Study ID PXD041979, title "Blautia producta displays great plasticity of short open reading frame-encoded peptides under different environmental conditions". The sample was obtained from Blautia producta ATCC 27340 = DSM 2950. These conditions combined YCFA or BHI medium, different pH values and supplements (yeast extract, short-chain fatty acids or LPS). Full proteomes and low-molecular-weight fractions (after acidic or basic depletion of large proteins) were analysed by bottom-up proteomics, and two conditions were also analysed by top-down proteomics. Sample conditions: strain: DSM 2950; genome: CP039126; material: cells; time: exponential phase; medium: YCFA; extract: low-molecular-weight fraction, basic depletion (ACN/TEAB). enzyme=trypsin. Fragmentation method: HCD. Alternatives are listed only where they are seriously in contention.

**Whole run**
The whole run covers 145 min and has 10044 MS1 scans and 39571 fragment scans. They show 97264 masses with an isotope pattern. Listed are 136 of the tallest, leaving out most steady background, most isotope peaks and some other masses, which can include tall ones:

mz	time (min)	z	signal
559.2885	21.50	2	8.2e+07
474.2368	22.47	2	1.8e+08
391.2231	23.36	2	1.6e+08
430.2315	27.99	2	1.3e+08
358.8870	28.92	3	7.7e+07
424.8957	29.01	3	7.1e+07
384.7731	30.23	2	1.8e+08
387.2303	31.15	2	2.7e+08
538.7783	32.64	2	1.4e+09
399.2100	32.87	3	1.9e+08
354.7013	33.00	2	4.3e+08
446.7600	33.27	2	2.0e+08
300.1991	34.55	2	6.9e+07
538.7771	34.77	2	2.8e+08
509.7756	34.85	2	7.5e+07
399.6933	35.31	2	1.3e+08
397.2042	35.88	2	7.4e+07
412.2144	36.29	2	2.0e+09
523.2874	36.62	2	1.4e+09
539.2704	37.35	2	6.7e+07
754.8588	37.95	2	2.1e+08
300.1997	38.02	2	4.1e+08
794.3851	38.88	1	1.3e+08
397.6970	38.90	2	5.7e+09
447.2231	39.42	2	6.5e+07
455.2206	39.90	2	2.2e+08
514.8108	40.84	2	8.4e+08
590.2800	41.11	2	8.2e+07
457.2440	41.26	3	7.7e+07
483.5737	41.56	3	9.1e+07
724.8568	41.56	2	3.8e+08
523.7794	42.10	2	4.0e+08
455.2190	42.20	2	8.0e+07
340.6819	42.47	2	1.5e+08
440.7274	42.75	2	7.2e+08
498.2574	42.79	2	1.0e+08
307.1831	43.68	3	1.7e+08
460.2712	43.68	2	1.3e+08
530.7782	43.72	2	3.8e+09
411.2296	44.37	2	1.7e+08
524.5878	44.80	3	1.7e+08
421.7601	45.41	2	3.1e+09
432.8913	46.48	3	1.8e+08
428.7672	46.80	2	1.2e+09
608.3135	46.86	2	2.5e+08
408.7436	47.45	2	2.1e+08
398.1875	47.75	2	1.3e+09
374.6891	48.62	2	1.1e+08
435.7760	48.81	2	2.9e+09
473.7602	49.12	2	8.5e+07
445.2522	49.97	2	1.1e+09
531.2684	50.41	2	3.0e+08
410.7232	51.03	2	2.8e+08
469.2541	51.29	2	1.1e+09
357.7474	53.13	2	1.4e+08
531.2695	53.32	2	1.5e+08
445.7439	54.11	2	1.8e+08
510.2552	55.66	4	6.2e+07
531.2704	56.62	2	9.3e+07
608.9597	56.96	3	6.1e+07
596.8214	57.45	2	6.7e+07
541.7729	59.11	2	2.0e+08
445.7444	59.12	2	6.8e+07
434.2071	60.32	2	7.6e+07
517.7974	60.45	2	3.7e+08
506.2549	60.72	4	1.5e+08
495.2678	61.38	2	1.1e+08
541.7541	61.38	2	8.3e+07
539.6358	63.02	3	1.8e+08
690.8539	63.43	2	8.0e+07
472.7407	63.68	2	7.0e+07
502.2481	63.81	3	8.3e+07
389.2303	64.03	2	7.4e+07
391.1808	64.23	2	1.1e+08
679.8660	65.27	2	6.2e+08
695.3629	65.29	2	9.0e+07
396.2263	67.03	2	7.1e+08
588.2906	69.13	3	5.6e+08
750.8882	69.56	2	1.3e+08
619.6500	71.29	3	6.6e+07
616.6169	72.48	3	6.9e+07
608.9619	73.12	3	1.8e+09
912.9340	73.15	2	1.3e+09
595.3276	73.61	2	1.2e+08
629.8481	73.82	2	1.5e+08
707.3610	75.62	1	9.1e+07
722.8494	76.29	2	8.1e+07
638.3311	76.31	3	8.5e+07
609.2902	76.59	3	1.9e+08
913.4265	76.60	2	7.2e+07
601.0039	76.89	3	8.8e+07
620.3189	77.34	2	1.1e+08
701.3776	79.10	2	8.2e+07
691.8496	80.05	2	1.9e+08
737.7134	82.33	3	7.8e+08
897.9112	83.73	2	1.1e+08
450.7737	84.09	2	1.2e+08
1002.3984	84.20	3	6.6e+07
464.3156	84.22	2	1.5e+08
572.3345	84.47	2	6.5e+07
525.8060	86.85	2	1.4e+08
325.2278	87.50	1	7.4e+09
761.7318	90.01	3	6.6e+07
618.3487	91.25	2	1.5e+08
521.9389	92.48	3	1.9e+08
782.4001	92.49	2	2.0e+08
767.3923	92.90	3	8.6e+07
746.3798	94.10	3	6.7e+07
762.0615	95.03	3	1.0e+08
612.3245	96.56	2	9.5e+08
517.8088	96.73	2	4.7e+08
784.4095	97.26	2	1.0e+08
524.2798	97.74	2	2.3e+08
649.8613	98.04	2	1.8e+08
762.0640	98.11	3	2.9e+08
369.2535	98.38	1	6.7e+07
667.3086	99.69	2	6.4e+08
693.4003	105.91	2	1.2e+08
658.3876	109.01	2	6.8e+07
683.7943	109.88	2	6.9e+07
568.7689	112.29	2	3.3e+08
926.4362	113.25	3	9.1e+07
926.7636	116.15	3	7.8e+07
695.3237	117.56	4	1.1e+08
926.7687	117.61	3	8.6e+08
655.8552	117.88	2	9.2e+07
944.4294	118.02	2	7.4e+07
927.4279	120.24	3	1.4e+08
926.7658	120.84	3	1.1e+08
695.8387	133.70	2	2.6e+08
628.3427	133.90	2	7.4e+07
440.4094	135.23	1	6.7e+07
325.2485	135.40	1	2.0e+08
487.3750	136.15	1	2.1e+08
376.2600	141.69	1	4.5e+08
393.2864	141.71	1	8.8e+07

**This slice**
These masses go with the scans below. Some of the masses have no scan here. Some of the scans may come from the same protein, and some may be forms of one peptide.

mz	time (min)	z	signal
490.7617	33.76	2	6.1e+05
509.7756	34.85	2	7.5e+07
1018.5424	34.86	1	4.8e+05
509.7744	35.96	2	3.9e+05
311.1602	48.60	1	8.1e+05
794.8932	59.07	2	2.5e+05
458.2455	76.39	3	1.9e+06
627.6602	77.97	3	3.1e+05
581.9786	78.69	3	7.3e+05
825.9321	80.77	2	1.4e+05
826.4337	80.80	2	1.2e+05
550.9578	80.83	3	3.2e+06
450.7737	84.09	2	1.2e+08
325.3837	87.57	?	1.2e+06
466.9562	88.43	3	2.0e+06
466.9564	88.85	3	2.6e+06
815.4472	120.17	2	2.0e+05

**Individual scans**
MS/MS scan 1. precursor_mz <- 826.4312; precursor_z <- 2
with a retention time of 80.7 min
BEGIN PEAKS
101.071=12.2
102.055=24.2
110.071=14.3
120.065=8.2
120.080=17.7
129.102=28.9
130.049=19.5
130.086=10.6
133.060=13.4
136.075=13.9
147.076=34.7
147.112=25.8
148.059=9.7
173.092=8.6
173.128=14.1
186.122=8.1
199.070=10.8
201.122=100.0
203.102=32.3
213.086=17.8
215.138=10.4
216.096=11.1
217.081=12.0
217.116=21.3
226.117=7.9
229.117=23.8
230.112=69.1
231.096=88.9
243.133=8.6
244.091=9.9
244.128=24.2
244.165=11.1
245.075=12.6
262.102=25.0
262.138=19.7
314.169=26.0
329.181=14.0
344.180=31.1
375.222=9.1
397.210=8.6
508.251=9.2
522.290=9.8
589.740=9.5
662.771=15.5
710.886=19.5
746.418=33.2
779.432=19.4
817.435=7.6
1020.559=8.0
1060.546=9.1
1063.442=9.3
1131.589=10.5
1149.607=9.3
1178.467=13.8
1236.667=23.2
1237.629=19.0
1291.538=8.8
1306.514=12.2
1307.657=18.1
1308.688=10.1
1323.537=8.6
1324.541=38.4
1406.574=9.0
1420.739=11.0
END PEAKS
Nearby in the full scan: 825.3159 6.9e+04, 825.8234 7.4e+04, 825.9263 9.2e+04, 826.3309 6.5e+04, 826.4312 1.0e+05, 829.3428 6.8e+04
Rank 1: TELASEQIKEFLDK as its M+1 isotope - 0.99
Source protein: GntR family transcriptional regulator (GXM18_20745, A0ABX6JG44)
Peak assignments:
immonium Q	101.071
immonium E	102.055
immonium F	120.080
y1-H2O	129.102
y1-NH3	130.086
y1	147.112
a2	203.102
b2-H2O	213.086
b2	231.096
y2-H2O	244.128
y2	262.138
ELA internal	314.169
b3	344.180
y3	375.222
b4-H2O	397.210
y4	522.290
y12²⁺	710.886
y6	779.432
y8	1020.559
y9-H2O	1131.589
y9	1149.607

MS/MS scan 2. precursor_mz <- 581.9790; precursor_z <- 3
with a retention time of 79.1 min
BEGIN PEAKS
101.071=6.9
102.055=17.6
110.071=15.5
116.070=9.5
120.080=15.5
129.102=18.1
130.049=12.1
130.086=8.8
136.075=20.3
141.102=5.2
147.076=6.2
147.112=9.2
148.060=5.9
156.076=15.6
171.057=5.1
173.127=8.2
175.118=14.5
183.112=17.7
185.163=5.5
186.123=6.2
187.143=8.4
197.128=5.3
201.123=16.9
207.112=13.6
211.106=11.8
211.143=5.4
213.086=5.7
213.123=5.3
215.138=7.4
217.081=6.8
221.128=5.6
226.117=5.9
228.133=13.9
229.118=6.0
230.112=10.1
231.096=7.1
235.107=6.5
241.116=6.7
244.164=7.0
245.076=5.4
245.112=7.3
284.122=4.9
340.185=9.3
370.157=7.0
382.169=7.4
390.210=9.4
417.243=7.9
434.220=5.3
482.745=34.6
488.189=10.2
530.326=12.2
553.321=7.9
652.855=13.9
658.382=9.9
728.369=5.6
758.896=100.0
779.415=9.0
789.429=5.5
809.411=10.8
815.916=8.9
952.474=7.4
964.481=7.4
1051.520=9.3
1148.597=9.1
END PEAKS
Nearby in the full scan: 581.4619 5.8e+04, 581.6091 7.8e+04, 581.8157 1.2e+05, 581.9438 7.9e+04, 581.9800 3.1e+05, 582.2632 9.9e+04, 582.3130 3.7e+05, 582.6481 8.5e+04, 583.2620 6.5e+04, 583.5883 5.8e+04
Rank 1: LNPDRPVYMQLIER - 0.99
Source protein: GntR family transcriptional regulator (GXM18_20745, A0ABX6JG44)
Peak assignments:
immonium Q	101.071
immonium E	102.055
immonium Y	136.075
y1	175.118
b2-NH3	211.106
b2	228.133
y3	417.243
y4	530.326
y10²⁺	652.855
y5	658.382
PDRPVY internal	728.369
y12²⁺	758.896
y6	789.429
y13²⁺	815.916
y9	1148.597

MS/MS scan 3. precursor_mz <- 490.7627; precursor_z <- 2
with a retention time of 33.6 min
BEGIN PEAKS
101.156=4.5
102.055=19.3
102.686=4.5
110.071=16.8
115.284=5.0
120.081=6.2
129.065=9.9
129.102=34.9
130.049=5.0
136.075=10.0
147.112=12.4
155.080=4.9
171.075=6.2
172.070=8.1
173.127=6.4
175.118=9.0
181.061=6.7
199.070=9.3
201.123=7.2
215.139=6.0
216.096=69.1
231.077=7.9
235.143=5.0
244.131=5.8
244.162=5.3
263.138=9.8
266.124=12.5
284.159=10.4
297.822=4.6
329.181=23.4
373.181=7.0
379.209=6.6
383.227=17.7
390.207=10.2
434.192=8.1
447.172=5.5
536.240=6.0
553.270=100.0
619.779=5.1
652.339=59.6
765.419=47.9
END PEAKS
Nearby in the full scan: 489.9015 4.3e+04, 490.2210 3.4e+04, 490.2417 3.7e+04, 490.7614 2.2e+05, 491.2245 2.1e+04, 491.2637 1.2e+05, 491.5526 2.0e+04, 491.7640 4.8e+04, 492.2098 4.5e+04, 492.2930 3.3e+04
Rank 1: TNLVYSQR - 0.99
Source protein: GntR family transcriptional regulator (GXM18_20745, A0ABX6JG44)
Peak assignments:
immonium Y	136.075
y1	175.118
b2-NH3	199.070
b2	216.096
VY-CO internal	235.143
VY internal	263.138
b3	329.181
y3-NH3	373.181
y3	390.207
y4-NH3	536.240
y4	553.270
y5	652.339
y6	765.419

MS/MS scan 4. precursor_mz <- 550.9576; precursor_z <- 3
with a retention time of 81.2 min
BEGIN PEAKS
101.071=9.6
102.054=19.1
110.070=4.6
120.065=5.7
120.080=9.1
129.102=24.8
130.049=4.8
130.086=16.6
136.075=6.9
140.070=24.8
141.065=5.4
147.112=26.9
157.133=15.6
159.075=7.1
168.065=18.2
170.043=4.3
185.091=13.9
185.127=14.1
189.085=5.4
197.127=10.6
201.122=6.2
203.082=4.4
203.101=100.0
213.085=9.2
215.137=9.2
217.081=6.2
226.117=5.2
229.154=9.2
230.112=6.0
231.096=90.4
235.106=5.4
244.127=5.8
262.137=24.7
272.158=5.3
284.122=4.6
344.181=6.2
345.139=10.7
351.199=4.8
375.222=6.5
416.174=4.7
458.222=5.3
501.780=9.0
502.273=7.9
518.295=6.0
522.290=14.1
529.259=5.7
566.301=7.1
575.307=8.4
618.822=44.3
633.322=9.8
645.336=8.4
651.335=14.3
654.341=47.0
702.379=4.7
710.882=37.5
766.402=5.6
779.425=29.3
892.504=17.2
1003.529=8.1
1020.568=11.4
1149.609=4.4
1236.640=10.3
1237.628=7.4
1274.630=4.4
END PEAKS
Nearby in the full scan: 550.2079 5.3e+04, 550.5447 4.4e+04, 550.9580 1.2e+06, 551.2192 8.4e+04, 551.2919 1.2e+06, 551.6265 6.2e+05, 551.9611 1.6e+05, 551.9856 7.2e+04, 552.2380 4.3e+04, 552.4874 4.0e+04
Rank 1: TELASEQIKEFLDK - 0.99
Source protein: GntR family transcriptional regulator (GXM18_20745, A0ABX6JG44)
Peak assignments:
immonium Q	101.071
immonium E	102.054
immonium F	120.080
y1-H2O	129.102
y1-NH3	130.086
AS-H2O internal	141.065
y1	147.112
LA-CO internal	157.133
AS internal	159.075
LA internal	185.127
SE-CO internal	189.085
a2	203.101
b2-H2O	213.085
SE internal	217.081
b2	231.096
y2-H2O	244.127
y2	262.137
LAS internal	272.158
b3	344.181
SEQ internal	345.139
y3	375.222
ASEQ internal	416.174
SEQI internal	458.222
y8-H2O²⁺	501.780
y8-NH3²⁺	502.273
IKEF internal	518.295
y4	522.290
y9-H2O²⁺	566.301
y9²⁺	575.307
y10²⁺	618.822
y5-H2O	633.322
y11-H2O²⁺	645.336
y5	651.335
y11²⁺	654.341
y12²⁺	710.882
y13-H2O²⁺	766.402
y6	779.425
y7	892.504
y8	1020.568
y9	1149.609
y10	1236.640

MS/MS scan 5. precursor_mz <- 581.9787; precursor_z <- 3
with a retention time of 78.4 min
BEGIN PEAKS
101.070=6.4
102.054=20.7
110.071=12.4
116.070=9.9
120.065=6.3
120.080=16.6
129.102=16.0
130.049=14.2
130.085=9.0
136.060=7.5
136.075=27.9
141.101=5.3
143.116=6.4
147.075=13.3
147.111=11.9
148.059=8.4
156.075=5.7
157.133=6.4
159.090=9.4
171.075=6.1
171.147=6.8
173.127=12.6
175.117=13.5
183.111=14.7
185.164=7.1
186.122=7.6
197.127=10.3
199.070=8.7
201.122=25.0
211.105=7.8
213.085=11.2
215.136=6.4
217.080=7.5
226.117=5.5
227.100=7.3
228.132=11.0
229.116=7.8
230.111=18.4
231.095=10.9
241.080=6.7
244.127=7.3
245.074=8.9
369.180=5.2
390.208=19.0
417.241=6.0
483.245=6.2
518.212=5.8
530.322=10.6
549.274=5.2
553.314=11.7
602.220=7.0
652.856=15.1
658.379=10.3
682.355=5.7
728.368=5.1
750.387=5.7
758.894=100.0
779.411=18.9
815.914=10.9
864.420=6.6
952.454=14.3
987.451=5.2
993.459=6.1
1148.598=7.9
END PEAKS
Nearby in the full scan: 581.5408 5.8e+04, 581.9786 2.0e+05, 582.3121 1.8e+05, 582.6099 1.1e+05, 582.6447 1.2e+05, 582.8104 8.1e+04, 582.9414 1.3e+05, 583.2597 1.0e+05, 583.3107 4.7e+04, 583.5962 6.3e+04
The same precursor as scan 2. The peaks in common include that scan's y1, y3, y4, y5, y9, y10²⁺, y12²⁺ and y13²⁺.
Rank 1: LNPDRPVYMQLIER - 0.99
Source protein: GntR family transcriptional regulator (GXM18_20745, A0ABX6JG44)
Peak assignments:
immonium Q	101.070
immonium E	102.054
immonium Y	136.075
y1	175.117
b2-NH3	211.105
b2	228.132
y3	417.241
y4	530.322
y10²⁺	652.856
y5	658.379
PDRPVY internal	728.368
y12-NH3²⁺	750.387
y12²⁺	758.894
y13²⁺	815.914
y9	1148.598

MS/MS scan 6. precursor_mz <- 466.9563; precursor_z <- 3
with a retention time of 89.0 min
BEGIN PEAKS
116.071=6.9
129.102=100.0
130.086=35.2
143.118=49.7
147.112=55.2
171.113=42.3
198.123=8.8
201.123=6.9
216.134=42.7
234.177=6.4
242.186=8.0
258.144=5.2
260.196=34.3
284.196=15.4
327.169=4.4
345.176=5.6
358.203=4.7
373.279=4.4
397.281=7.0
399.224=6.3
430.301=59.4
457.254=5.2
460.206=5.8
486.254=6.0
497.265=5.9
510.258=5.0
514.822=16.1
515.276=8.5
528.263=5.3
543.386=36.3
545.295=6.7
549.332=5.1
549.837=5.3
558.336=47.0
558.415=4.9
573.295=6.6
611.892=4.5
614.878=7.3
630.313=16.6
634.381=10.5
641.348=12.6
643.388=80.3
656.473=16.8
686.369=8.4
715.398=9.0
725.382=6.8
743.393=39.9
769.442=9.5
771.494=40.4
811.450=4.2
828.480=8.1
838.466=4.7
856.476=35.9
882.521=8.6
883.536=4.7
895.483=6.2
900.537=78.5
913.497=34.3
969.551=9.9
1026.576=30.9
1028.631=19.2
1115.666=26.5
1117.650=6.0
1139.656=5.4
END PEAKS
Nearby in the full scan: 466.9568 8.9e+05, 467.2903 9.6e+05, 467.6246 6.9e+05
Rank 1: IGLSKEDIIGLIK - 0.99
Source protein: GntR family transcriptional regulator (GXM18_20745, A0ABX6JG44)
Peak assignments:
y1-H2O	129.102
y1-NH3	130.086
a2	143.118
y1	147.112
b2	171.113
SK-H2O internal	198.123
LS internal	201.123
SK internal	216.134
y2-H2O	242.186
KE internal	258.144
y2	260.196
b3	284.196
SKE internal	345.176
y3	373.279
IIGL internal	397.281
DIIG internal	399.224
y4	430.301
SKED internal	460.206
KEDI internal	486.254
y9²⁺	514.822
y5	543.386
y10-H2O²⁺	549.332
y10-H2O²⁺ 13C	549.837
y10²⁺	558.336
y11²⁺	614.878
y12-H2O²⁺	634.381
y12²⁺	643.388
y6	656.473
a7	715.398
b7-H2O	725.382
b7	743.393
y7	771.494
a8	828.480
b8-H2O	838.466
b8	856.476
y8-H2O	882.521
y8	900.537
b9	969.551
b10	1026.576
y9	1028.631
y10	1115.666
b11	1139.656

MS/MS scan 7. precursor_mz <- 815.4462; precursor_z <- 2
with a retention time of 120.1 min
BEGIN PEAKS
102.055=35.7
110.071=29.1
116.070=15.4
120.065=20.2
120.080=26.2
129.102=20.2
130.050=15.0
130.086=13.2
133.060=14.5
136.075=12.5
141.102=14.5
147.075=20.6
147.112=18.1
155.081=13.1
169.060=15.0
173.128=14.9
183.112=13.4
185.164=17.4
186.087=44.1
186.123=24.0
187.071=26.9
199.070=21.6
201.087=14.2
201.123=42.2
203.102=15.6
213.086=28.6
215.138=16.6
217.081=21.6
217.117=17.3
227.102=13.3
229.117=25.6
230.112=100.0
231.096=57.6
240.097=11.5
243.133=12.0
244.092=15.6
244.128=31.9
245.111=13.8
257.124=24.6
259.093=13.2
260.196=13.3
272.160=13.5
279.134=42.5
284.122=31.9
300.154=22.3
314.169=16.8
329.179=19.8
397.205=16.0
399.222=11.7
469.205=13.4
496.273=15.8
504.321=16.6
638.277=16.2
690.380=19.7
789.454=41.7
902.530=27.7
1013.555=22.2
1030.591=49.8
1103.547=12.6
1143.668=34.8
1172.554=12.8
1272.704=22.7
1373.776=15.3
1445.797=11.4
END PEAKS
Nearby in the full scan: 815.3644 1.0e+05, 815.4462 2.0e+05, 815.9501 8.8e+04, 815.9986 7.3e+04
Rank 1: GQATEIQIVADMILK - 0.99
Source protein: ATP-dependent Clp protease proteolytic subunit (clpP, A0ABX6J5L4)
Peak assignments:
immonium E	102.055
y1-H2O	129.102
y1-NH3	130.086
y1	147.112
b2-NH3	169.060
b2	186.087
b3-NH3	240.097
b3	257.124
y2	260.196
IVAD internal	399.222
b5-H2O	469.205
y4	504.321
y6	690.380
y7	789.454
y8	902.530
y9-NH3	1013.555
y9	1030.591
y10	1143.668
y11	1272.704
y12	1373.776

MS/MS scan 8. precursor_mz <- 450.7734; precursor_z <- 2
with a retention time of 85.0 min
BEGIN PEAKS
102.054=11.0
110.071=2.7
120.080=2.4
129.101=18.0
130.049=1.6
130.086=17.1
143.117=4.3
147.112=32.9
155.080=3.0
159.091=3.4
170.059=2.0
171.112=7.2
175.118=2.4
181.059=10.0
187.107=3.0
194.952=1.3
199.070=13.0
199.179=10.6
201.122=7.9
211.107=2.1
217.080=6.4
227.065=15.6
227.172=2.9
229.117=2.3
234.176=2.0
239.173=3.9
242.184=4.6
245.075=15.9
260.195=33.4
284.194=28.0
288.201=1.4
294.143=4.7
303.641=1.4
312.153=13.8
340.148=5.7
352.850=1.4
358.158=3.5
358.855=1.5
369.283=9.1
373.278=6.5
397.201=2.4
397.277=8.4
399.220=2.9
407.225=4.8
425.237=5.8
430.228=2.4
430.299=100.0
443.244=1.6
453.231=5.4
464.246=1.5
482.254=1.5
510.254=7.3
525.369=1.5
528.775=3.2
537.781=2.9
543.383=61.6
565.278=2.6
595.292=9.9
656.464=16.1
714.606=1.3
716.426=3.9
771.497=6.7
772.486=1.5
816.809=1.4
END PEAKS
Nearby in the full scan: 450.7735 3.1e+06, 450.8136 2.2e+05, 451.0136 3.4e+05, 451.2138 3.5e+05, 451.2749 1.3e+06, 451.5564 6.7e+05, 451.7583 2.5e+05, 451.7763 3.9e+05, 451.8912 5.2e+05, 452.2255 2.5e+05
Compared with scan 6, this peptide measures about 498.31 Da lighter. The peaks in common include scan 6's y1, y2, y3, y4, y5, y6 and y7. Moved by the same mass: scan 6's b7 to 245.075 (b2 here), b8 to 358.158 (b3 here).
Rank 1: EDIIGLIK - 0.99
Source protein: GntR family transcriptional regulator (GXM18_20745, A0ABX6JG44)
Peak assignments:
a1	102.054
y1-H2O	129.101
y1-NH3	130.086
IG-CO internal	143.117
y1	147.112
IG internal	171.112
II-CO internal	199.179
DI-CO internal	201.122
a2	217.080
b2-H2O	227.065
II internal	227.172
DI internal	229.117
y2-H2O	242.184
b2	245.075
y2	260.195
IIG internal	284.194
b3-H2O	340.148
b3	358.158
y3	373.278
IIGL internal	397.277
DIIG internal	399.220
y4	430.299
b4-H2O	453.231
b5-H2O	510.254
y5	543.383
y6	656.464
y7	771.497

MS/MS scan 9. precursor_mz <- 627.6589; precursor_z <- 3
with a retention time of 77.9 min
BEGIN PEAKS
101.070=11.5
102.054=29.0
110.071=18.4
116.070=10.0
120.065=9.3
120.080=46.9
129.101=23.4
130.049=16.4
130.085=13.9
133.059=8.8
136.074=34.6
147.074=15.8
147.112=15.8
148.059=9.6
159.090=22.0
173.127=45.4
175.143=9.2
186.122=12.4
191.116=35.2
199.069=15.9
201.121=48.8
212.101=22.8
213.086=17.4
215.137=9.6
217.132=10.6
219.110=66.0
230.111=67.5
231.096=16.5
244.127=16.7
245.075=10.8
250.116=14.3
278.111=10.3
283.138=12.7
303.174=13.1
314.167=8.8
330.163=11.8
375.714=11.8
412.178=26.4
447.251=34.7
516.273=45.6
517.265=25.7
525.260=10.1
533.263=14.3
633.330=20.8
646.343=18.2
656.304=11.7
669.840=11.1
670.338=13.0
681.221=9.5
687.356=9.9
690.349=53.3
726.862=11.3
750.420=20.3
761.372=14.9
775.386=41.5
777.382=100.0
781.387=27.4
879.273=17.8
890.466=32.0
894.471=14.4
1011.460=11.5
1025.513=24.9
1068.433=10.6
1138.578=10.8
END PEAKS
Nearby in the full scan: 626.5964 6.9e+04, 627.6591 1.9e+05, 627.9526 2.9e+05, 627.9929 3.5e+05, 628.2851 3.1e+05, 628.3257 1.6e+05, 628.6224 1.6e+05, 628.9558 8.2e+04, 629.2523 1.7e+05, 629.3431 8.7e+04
Rank 1: FALPNAEIMIHQPSGGAK - 0.99
Source protein: ATP-dependent Clp protease proteolytic subunit (clpP, A0ABX6J5L4)
Peak assignments:
immonium Q	101.070
immonium E	102.054
immonium H	110.071
immonium F	120.080
y1-H2O	129.101
y1-NH3	130.085
y1	147.112
a2	191.116
y2-NH3	201.121
b2	219.110
PNA internal	283.138
AEI internal	314.167
PNAE internal	412.178
y6	516.273
PNAEI internal	525.260
PNAEIM internal	656.304
y13²⁺	669.840
y13²⁺ 13C	670.338
y14²⁺	726.862
b14²⁺	775.386
y8	781.387
y9	894.471
y10	1025.513

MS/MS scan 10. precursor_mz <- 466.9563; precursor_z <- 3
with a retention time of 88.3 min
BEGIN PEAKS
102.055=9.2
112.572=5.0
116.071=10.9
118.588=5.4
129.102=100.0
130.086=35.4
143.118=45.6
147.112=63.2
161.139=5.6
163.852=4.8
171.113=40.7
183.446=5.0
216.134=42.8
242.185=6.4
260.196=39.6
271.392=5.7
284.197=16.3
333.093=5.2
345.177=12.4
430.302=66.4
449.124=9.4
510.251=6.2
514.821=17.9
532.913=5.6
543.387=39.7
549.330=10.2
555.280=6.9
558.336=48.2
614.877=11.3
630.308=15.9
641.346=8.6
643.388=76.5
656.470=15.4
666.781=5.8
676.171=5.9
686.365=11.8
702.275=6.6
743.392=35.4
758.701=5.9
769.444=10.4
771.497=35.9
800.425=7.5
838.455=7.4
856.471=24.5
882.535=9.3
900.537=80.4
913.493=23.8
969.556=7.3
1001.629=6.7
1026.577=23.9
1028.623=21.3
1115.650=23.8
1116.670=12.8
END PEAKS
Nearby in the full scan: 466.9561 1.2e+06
The same precursor as scan 6. The peaks in common include scan 6's y6, y7, y8, y9, y9²⁺, y10²⁺, y11²⁺ and y12²⁺.
Rank 1: IGLSKEDIIGLIK - 0.99
Source protein: GntR family transcriptional regulator (GXM18_20745, A0ABX6JG44)
Peak assignments:
immonium E	102.055
y1-H2O	129.102
y1-NH3	130.086
a2	143.118
y1	147.112
b2	171.113
SK internal	216.134
y2-H2O	242.185
y2	260.196
b3	284.197
SKE internal	345.177
y4	430.302
y9²⁺	514.821
y5	543.387
y10-H2O²⁺	549.330
y10²⁺	558.336
y11²⁺	614.877
y12²⁺	643.388
y6	656.470
b7	743.392
y7	771.497
b8	856.471
y8-H2O	882.535
y8	900.537
b9	969.556
b10	1026.577
y9	1028.623

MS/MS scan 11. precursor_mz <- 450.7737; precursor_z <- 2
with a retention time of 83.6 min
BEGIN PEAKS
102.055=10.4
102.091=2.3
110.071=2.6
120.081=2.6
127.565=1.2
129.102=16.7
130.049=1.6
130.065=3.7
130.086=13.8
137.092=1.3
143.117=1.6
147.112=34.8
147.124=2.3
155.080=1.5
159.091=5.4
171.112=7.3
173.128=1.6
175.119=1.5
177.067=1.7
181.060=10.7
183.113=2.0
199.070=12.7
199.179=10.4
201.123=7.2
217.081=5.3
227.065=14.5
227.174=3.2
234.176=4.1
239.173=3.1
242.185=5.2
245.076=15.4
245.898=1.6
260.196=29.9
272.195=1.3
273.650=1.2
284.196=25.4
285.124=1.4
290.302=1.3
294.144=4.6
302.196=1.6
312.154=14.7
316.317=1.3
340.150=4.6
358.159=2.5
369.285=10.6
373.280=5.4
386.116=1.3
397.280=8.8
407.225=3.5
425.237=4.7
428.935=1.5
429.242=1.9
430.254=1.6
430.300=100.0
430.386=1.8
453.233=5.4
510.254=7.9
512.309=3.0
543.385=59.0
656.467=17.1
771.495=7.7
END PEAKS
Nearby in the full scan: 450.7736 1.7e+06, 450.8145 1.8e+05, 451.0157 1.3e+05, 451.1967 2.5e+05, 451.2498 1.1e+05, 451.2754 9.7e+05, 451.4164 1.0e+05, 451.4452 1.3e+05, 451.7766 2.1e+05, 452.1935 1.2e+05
The same precursor as scan 8. Shared peaks include scan 8's b3, y1, y2, y3, y4, y5, y6 and y7.
Rank 1: EDIIGLIK - 0.99
Source protein: GntR family transcriptional regulator (GXM18_20745, A0ABX6JG44)
Peak assignments:
a1	102.055
y1-H2O	129.102
y1-NH3	130.086
IG-CO internal	143.117
y1	147.112
IG internal	171.112
II-CO internal	199.179
a2	217.081
b2-H2O	227.065
II internal	227.174
y2-H2O	242.185
b2	245.076
y2	260.196
y5²⁺	272.195
IIG internal	284.196
b3-H2O	340.150
b3	358.159
y3	373.280
IIGL internal	397.280
y4	430.300
b4-H2O	453.233
b5-H2O	510.254
y5	543.385
y6	656.467
y7	771.495

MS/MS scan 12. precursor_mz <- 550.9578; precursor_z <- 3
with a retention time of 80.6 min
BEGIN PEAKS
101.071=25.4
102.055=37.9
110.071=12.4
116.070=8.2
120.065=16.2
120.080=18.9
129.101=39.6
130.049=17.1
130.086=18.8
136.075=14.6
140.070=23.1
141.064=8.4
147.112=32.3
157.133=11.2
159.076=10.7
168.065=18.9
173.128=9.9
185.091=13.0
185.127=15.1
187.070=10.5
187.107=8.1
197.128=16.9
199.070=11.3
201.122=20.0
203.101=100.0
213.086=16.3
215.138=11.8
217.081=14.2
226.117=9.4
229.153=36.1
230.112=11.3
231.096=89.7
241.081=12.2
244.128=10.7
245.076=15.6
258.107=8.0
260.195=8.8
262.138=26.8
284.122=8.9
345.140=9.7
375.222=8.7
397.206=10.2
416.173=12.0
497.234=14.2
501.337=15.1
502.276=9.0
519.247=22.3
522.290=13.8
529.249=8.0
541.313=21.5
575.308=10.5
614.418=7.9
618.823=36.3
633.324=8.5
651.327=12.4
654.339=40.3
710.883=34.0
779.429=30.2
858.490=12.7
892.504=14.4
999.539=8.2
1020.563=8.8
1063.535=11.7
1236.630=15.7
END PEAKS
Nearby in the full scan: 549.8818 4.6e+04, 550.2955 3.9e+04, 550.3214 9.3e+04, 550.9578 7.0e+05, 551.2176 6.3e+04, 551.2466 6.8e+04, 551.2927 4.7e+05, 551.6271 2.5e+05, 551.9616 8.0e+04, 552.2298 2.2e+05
The same precursor as scan 4. The peaks in common include scan 4's y6, y7, y8, y9²⁺, y10, y10²⁺, y11²⁺ and y12²⁺.
Rank 1: TELASEQIKEFLDK - 0.99
Source protein: GntR family transcriptional regulator (GXM18_20745, A0ABX6JG44)
Peak assignments:
immonium Q	101.071
immonium E	102.055
immonium F	120.080
y1-H2O	129.101
y1-NH3	130.086
AS-H2O internal	141.064
y1	147.112
LA-CO internal	157.133
AS internal	159.076
LA internal	185.127
SE-H2O internal	199.070
a2	203.101
b2-H2O	213.086
SE internal	217.081
EQ-CO internal	230.112
b2	231.096
y2-H2O	244.128
EQ internal	258.107
y2	262.138
SEQ internal	345.140
y3	375.222
b4-H2O	397.206
ASEQ internal	416.173
y8-NH3²⁺	502.276
y4	522.290
y9²⁺	575.308
y10²⁺	618.823
y5-H2O	633.324
y5	651.327
y11²⁺	654.339
y12²⁺	710.883
y6	779.429
y7	892.504
y8	1020.563
y10	1236.630

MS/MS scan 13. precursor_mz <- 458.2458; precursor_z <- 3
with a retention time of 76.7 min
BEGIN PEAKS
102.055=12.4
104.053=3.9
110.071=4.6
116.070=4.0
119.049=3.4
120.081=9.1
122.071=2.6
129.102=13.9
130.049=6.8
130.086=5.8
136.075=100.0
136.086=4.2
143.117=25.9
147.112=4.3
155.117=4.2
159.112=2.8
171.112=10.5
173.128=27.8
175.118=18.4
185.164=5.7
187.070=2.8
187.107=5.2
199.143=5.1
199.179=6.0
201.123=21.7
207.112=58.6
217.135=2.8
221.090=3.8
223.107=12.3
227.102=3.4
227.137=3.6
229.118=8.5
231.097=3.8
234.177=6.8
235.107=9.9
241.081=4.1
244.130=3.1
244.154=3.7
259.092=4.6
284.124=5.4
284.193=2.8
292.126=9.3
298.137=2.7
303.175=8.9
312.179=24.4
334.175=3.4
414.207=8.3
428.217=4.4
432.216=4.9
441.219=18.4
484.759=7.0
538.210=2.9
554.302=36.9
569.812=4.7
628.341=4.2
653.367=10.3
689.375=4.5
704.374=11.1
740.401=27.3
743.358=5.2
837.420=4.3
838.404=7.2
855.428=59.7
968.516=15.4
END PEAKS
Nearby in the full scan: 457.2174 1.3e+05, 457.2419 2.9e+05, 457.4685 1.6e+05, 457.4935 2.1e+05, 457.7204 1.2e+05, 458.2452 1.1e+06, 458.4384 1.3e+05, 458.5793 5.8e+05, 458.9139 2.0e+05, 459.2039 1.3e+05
Rank 1: AYGLIDSVIEHR - 0.99
Source protein: ATP-dependent Clp protease proteolytic subunit (clpP, A0ABX6J5L4)
Peak assignments:
immonium E	102.055
immonium H	110.071
immonium Y	136.075
GL-CO internal	143.117
SV-CO internal	159.112
GL internal	171.112
y1	175.118
SV internal	187.107
ID-CO internal	201.123
a2	207.112
YG internal	221.090
ID internal	229.118
b2	235.107
GLI internal	284.193
b3	292.126
y2	312.179
YGL internal	334.175
y7²⁺	428.217
y3	441.219
y8²⁺	484.759
y4	554.302
y10²⁺	569.812
y5	653.367
y6	740.401
y7-H2O	837.420
y7-NH3	838.404
y7	855.428
y8	968.516

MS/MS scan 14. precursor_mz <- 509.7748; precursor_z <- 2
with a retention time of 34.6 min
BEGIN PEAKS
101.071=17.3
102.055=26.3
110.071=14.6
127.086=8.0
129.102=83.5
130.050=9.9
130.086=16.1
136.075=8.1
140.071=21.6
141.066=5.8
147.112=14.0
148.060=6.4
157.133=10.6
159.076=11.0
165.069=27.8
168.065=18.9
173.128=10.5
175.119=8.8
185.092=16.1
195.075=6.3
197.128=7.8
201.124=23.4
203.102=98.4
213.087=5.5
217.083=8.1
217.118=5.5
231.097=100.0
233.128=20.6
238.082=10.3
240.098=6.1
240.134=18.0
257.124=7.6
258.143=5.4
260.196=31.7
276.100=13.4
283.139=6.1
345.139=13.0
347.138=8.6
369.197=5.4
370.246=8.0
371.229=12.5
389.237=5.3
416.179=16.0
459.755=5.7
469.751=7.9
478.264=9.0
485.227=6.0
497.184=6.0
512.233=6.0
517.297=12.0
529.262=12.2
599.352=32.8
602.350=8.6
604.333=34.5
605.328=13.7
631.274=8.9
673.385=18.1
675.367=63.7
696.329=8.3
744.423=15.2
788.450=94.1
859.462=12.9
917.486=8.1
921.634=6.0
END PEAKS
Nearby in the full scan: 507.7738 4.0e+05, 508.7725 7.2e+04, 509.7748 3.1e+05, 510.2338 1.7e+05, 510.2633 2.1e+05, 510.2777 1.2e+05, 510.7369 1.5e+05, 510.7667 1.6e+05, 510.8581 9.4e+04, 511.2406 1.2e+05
Compared with scan 4, this peptide measures about 632.32 Da lighter. The peaks in common include scan 4's b2 and y1. Shifted by that mass: scan 4's y7 to 260.196 (y2 here), y9 to 517.297 (y4 here), y10 to 604.333 (y5 here).
Rank 1: TELASEQIK - 0.99
Source protein: GntR family transcriptional regulator (GXM18_20745, A0ABX6JG44)
Peak assignments:
immonium Q	101.071
immonium E	102.055
y1-H2O	129.102
y1-NH3	130.086
AS-H2O internal	141.066
y1	147.112
AS internal	159.076
a2	203.102
b2-H2O	213.087
SE internal	217.083
b2	231.097
y2	260.196
SEQ internal	345.139
y3-H2O	370.246
y3-NH3	371.229
ASEQ internal	416.179
y4	517.297
y5	604.333
y6	675.367
y7	788.450
y8	917.486

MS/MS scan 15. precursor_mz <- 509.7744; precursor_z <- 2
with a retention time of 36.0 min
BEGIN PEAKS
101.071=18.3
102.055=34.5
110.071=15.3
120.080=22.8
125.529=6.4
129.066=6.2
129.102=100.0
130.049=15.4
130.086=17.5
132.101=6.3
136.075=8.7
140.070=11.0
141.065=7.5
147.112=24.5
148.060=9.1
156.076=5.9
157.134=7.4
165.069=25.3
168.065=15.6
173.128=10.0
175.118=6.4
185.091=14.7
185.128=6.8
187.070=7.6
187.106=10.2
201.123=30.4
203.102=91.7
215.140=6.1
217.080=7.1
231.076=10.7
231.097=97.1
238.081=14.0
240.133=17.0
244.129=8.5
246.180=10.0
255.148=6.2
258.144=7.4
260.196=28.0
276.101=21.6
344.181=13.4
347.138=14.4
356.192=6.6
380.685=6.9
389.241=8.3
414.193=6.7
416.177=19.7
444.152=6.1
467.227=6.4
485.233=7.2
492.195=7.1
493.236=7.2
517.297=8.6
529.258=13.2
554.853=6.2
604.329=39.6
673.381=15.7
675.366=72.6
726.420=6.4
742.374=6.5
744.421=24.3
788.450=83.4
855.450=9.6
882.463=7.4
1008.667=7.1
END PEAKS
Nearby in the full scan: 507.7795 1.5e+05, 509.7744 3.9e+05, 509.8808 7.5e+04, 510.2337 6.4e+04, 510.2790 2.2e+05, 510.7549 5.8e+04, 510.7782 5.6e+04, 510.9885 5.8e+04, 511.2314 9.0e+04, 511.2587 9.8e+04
Same precursor as scan 14. Shared peaks include scan 14's b2, y1, y2, y4, y5, y6 and y7.
Rank 1: TELASEQIK - 0.99
Source protein: GntR family transcriptional regulator (GXM18_20745, A0ABX6JG44)
Peak assignments:
immonium Q	101.071
immonium E	102.055
y1-H2O	129.102
y1-NH3	130.086
y1	147.112
LA-CO internal	157.134
LA internal	185.128
a2	203.102
SE internal	217.080
b2	231.097
y2	260.196
b3	344.181
ASEQ internal	416.177
y4	517.297
y5	604.329
y6	675.366
y7	788.450

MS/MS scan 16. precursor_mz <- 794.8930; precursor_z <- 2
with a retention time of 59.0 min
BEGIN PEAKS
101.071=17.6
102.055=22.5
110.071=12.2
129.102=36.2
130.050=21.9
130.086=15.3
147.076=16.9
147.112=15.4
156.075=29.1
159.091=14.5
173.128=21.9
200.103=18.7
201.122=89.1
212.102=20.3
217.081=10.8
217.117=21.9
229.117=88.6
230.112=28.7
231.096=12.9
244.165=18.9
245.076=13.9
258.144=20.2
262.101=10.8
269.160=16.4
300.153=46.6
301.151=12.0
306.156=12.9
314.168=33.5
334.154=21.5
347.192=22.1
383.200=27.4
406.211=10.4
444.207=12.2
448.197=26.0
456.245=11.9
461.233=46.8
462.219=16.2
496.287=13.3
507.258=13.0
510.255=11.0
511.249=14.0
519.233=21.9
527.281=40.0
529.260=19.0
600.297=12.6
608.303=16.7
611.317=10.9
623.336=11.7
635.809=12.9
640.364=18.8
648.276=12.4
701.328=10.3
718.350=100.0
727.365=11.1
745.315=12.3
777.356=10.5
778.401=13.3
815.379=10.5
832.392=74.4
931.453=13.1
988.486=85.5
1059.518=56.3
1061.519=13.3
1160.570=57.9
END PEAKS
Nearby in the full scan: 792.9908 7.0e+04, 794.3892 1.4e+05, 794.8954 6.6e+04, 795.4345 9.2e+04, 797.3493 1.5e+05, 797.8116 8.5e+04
Rank 1: DLAQTAGVNPNTMQK as its M+1 isotope - 0.99
Source protein: GntR family transcriptional regulator (GXM18_20745, A0ABX6JG44)
Peak assignments:
immonium Q	101.071
y1-H2O	129.102
y1-NH3	130.086
y1	147.112
AQ internal	200.103
a2	201.122
NP internal	212.102
b2	229.117
QT internal	230.112
y2-NH3	258.144
b3	300.153
AQT internal	301.151
y3	406.211
y4	507.258
b5-H2O	511.249
b5	529.260
b6	600.297
y12-H2O²⁺	635.809
y6-NH3	701.328
y6	718.350
y7-NH3	815.379
y7	832.392
y8	931.453
y9	988.486
y10	1059.518
y11	1160.570

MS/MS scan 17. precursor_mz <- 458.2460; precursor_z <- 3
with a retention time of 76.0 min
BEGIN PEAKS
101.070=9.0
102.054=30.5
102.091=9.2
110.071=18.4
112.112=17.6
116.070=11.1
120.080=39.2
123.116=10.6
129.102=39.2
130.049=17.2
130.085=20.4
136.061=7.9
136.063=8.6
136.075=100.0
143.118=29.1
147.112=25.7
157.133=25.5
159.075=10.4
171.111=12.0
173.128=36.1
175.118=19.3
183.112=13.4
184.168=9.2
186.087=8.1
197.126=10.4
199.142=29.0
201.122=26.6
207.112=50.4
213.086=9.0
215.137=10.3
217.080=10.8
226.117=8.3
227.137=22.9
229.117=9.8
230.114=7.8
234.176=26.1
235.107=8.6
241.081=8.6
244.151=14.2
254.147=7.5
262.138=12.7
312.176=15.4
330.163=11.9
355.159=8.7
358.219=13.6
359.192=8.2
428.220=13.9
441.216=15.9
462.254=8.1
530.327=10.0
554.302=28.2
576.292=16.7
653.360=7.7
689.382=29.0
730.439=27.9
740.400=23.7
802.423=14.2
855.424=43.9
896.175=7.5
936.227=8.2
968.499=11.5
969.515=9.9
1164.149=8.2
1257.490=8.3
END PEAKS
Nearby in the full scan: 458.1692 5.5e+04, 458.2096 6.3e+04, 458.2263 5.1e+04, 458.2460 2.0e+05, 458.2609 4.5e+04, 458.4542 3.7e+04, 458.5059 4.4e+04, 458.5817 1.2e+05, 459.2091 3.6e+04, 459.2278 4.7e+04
Same precursor as scan 13. Shared peaks include scan 13's y2, y3, y4, y5, y6, y7, y7²⁺ and y8.
Rank 1: AYGLIDSVIEHR - 0.99
Source protein: ATP-dependent Clp protease proteolytic subunit (clpP, A0ABX6J5L4)
Peak assignments:
immonium E	102.054
immonium H	110.071
immonium Y	136.075
y1	175.118
a2	207.112
b2	235.107
y2	312.176
y7²⁺	428.220
y3	441.216
y4	554.302
y5	653.360
y6	740.400
y7	855.424
y8	968.499

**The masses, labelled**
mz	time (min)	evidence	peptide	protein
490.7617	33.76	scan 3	TNLVYSQR	GntR family transcriptional regulator (A0ABX6JG44)
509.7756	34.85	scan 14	TELASEQIK	GntR family transcriptional regulator (A0ABX6JG44)
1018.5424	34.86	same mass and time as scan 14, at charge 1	TELASEQIK	GntR family transcriptional regulator (A0ABX6JG44)
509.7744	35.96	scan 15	TELASEQIK	GntR family transcriptional regulator (A0ABX6JG44)
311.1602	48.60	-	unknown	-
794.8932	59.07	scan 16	DLAQTAGVNPNTMQK as its M+1 isotope	GntR family transcriptional regulator (A0ABX6JG44)
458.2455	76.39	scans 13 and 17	AYGLIDSVIEHR	clpP
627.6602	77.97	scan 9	FALPNAEIMIHQPSGGAK	clpP
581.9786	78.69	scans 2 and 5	LNPDRPVYMQLIER	GntR family transcriptional regulator (A0ABX6JG44)
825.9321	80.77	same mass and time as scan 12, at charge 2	TELASEQIKEFLDK	GntR family transcriptional regulator (A0ABX6JG44)
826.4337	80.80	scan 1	TELASEQIKEFLDK as its M+1 isotope	GntR family transcriptional regulator (A0ABX6JG44)
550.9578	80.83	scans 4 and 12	TELASEQIKEFLDK	GntR family transcriptional regulator (A0ABX6JG44)
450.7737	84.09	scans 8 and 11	EDIIGLIK	GntR family transcriptional regulator (A0ABX6JG44)
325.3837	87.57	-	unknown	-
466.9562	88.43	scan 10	IGLSKEDIIGLIK	GntR family transcriptional regulator (A0ABX6JG44)
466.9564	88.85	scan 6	IGLSKEDIIGLIK	GntR family transcriptional regulator (A0ABX6JG44)
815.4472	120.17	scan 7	GQATEIQIVADMILK	clpP

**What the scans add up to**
- Scans 1, 2, 3, 4, 5, 6, 8, 10, 11, 12, 14, 15 and 16: 7 peptides of GntR family transcriptional regulator (GXM18_20745, A0ABX6JG44). These scans cover residues 5-18, 39-53, 61-68, 86-99 and 103-115 of its 123 residues.
- Scans 7, 9, 13 and 17: 3 peptides of ATP-dependent Clp protease proteolytic subunit (clpP, A0ABX6J5L4). These scans cover residues 113-145 and 182-193 of its 193 residues.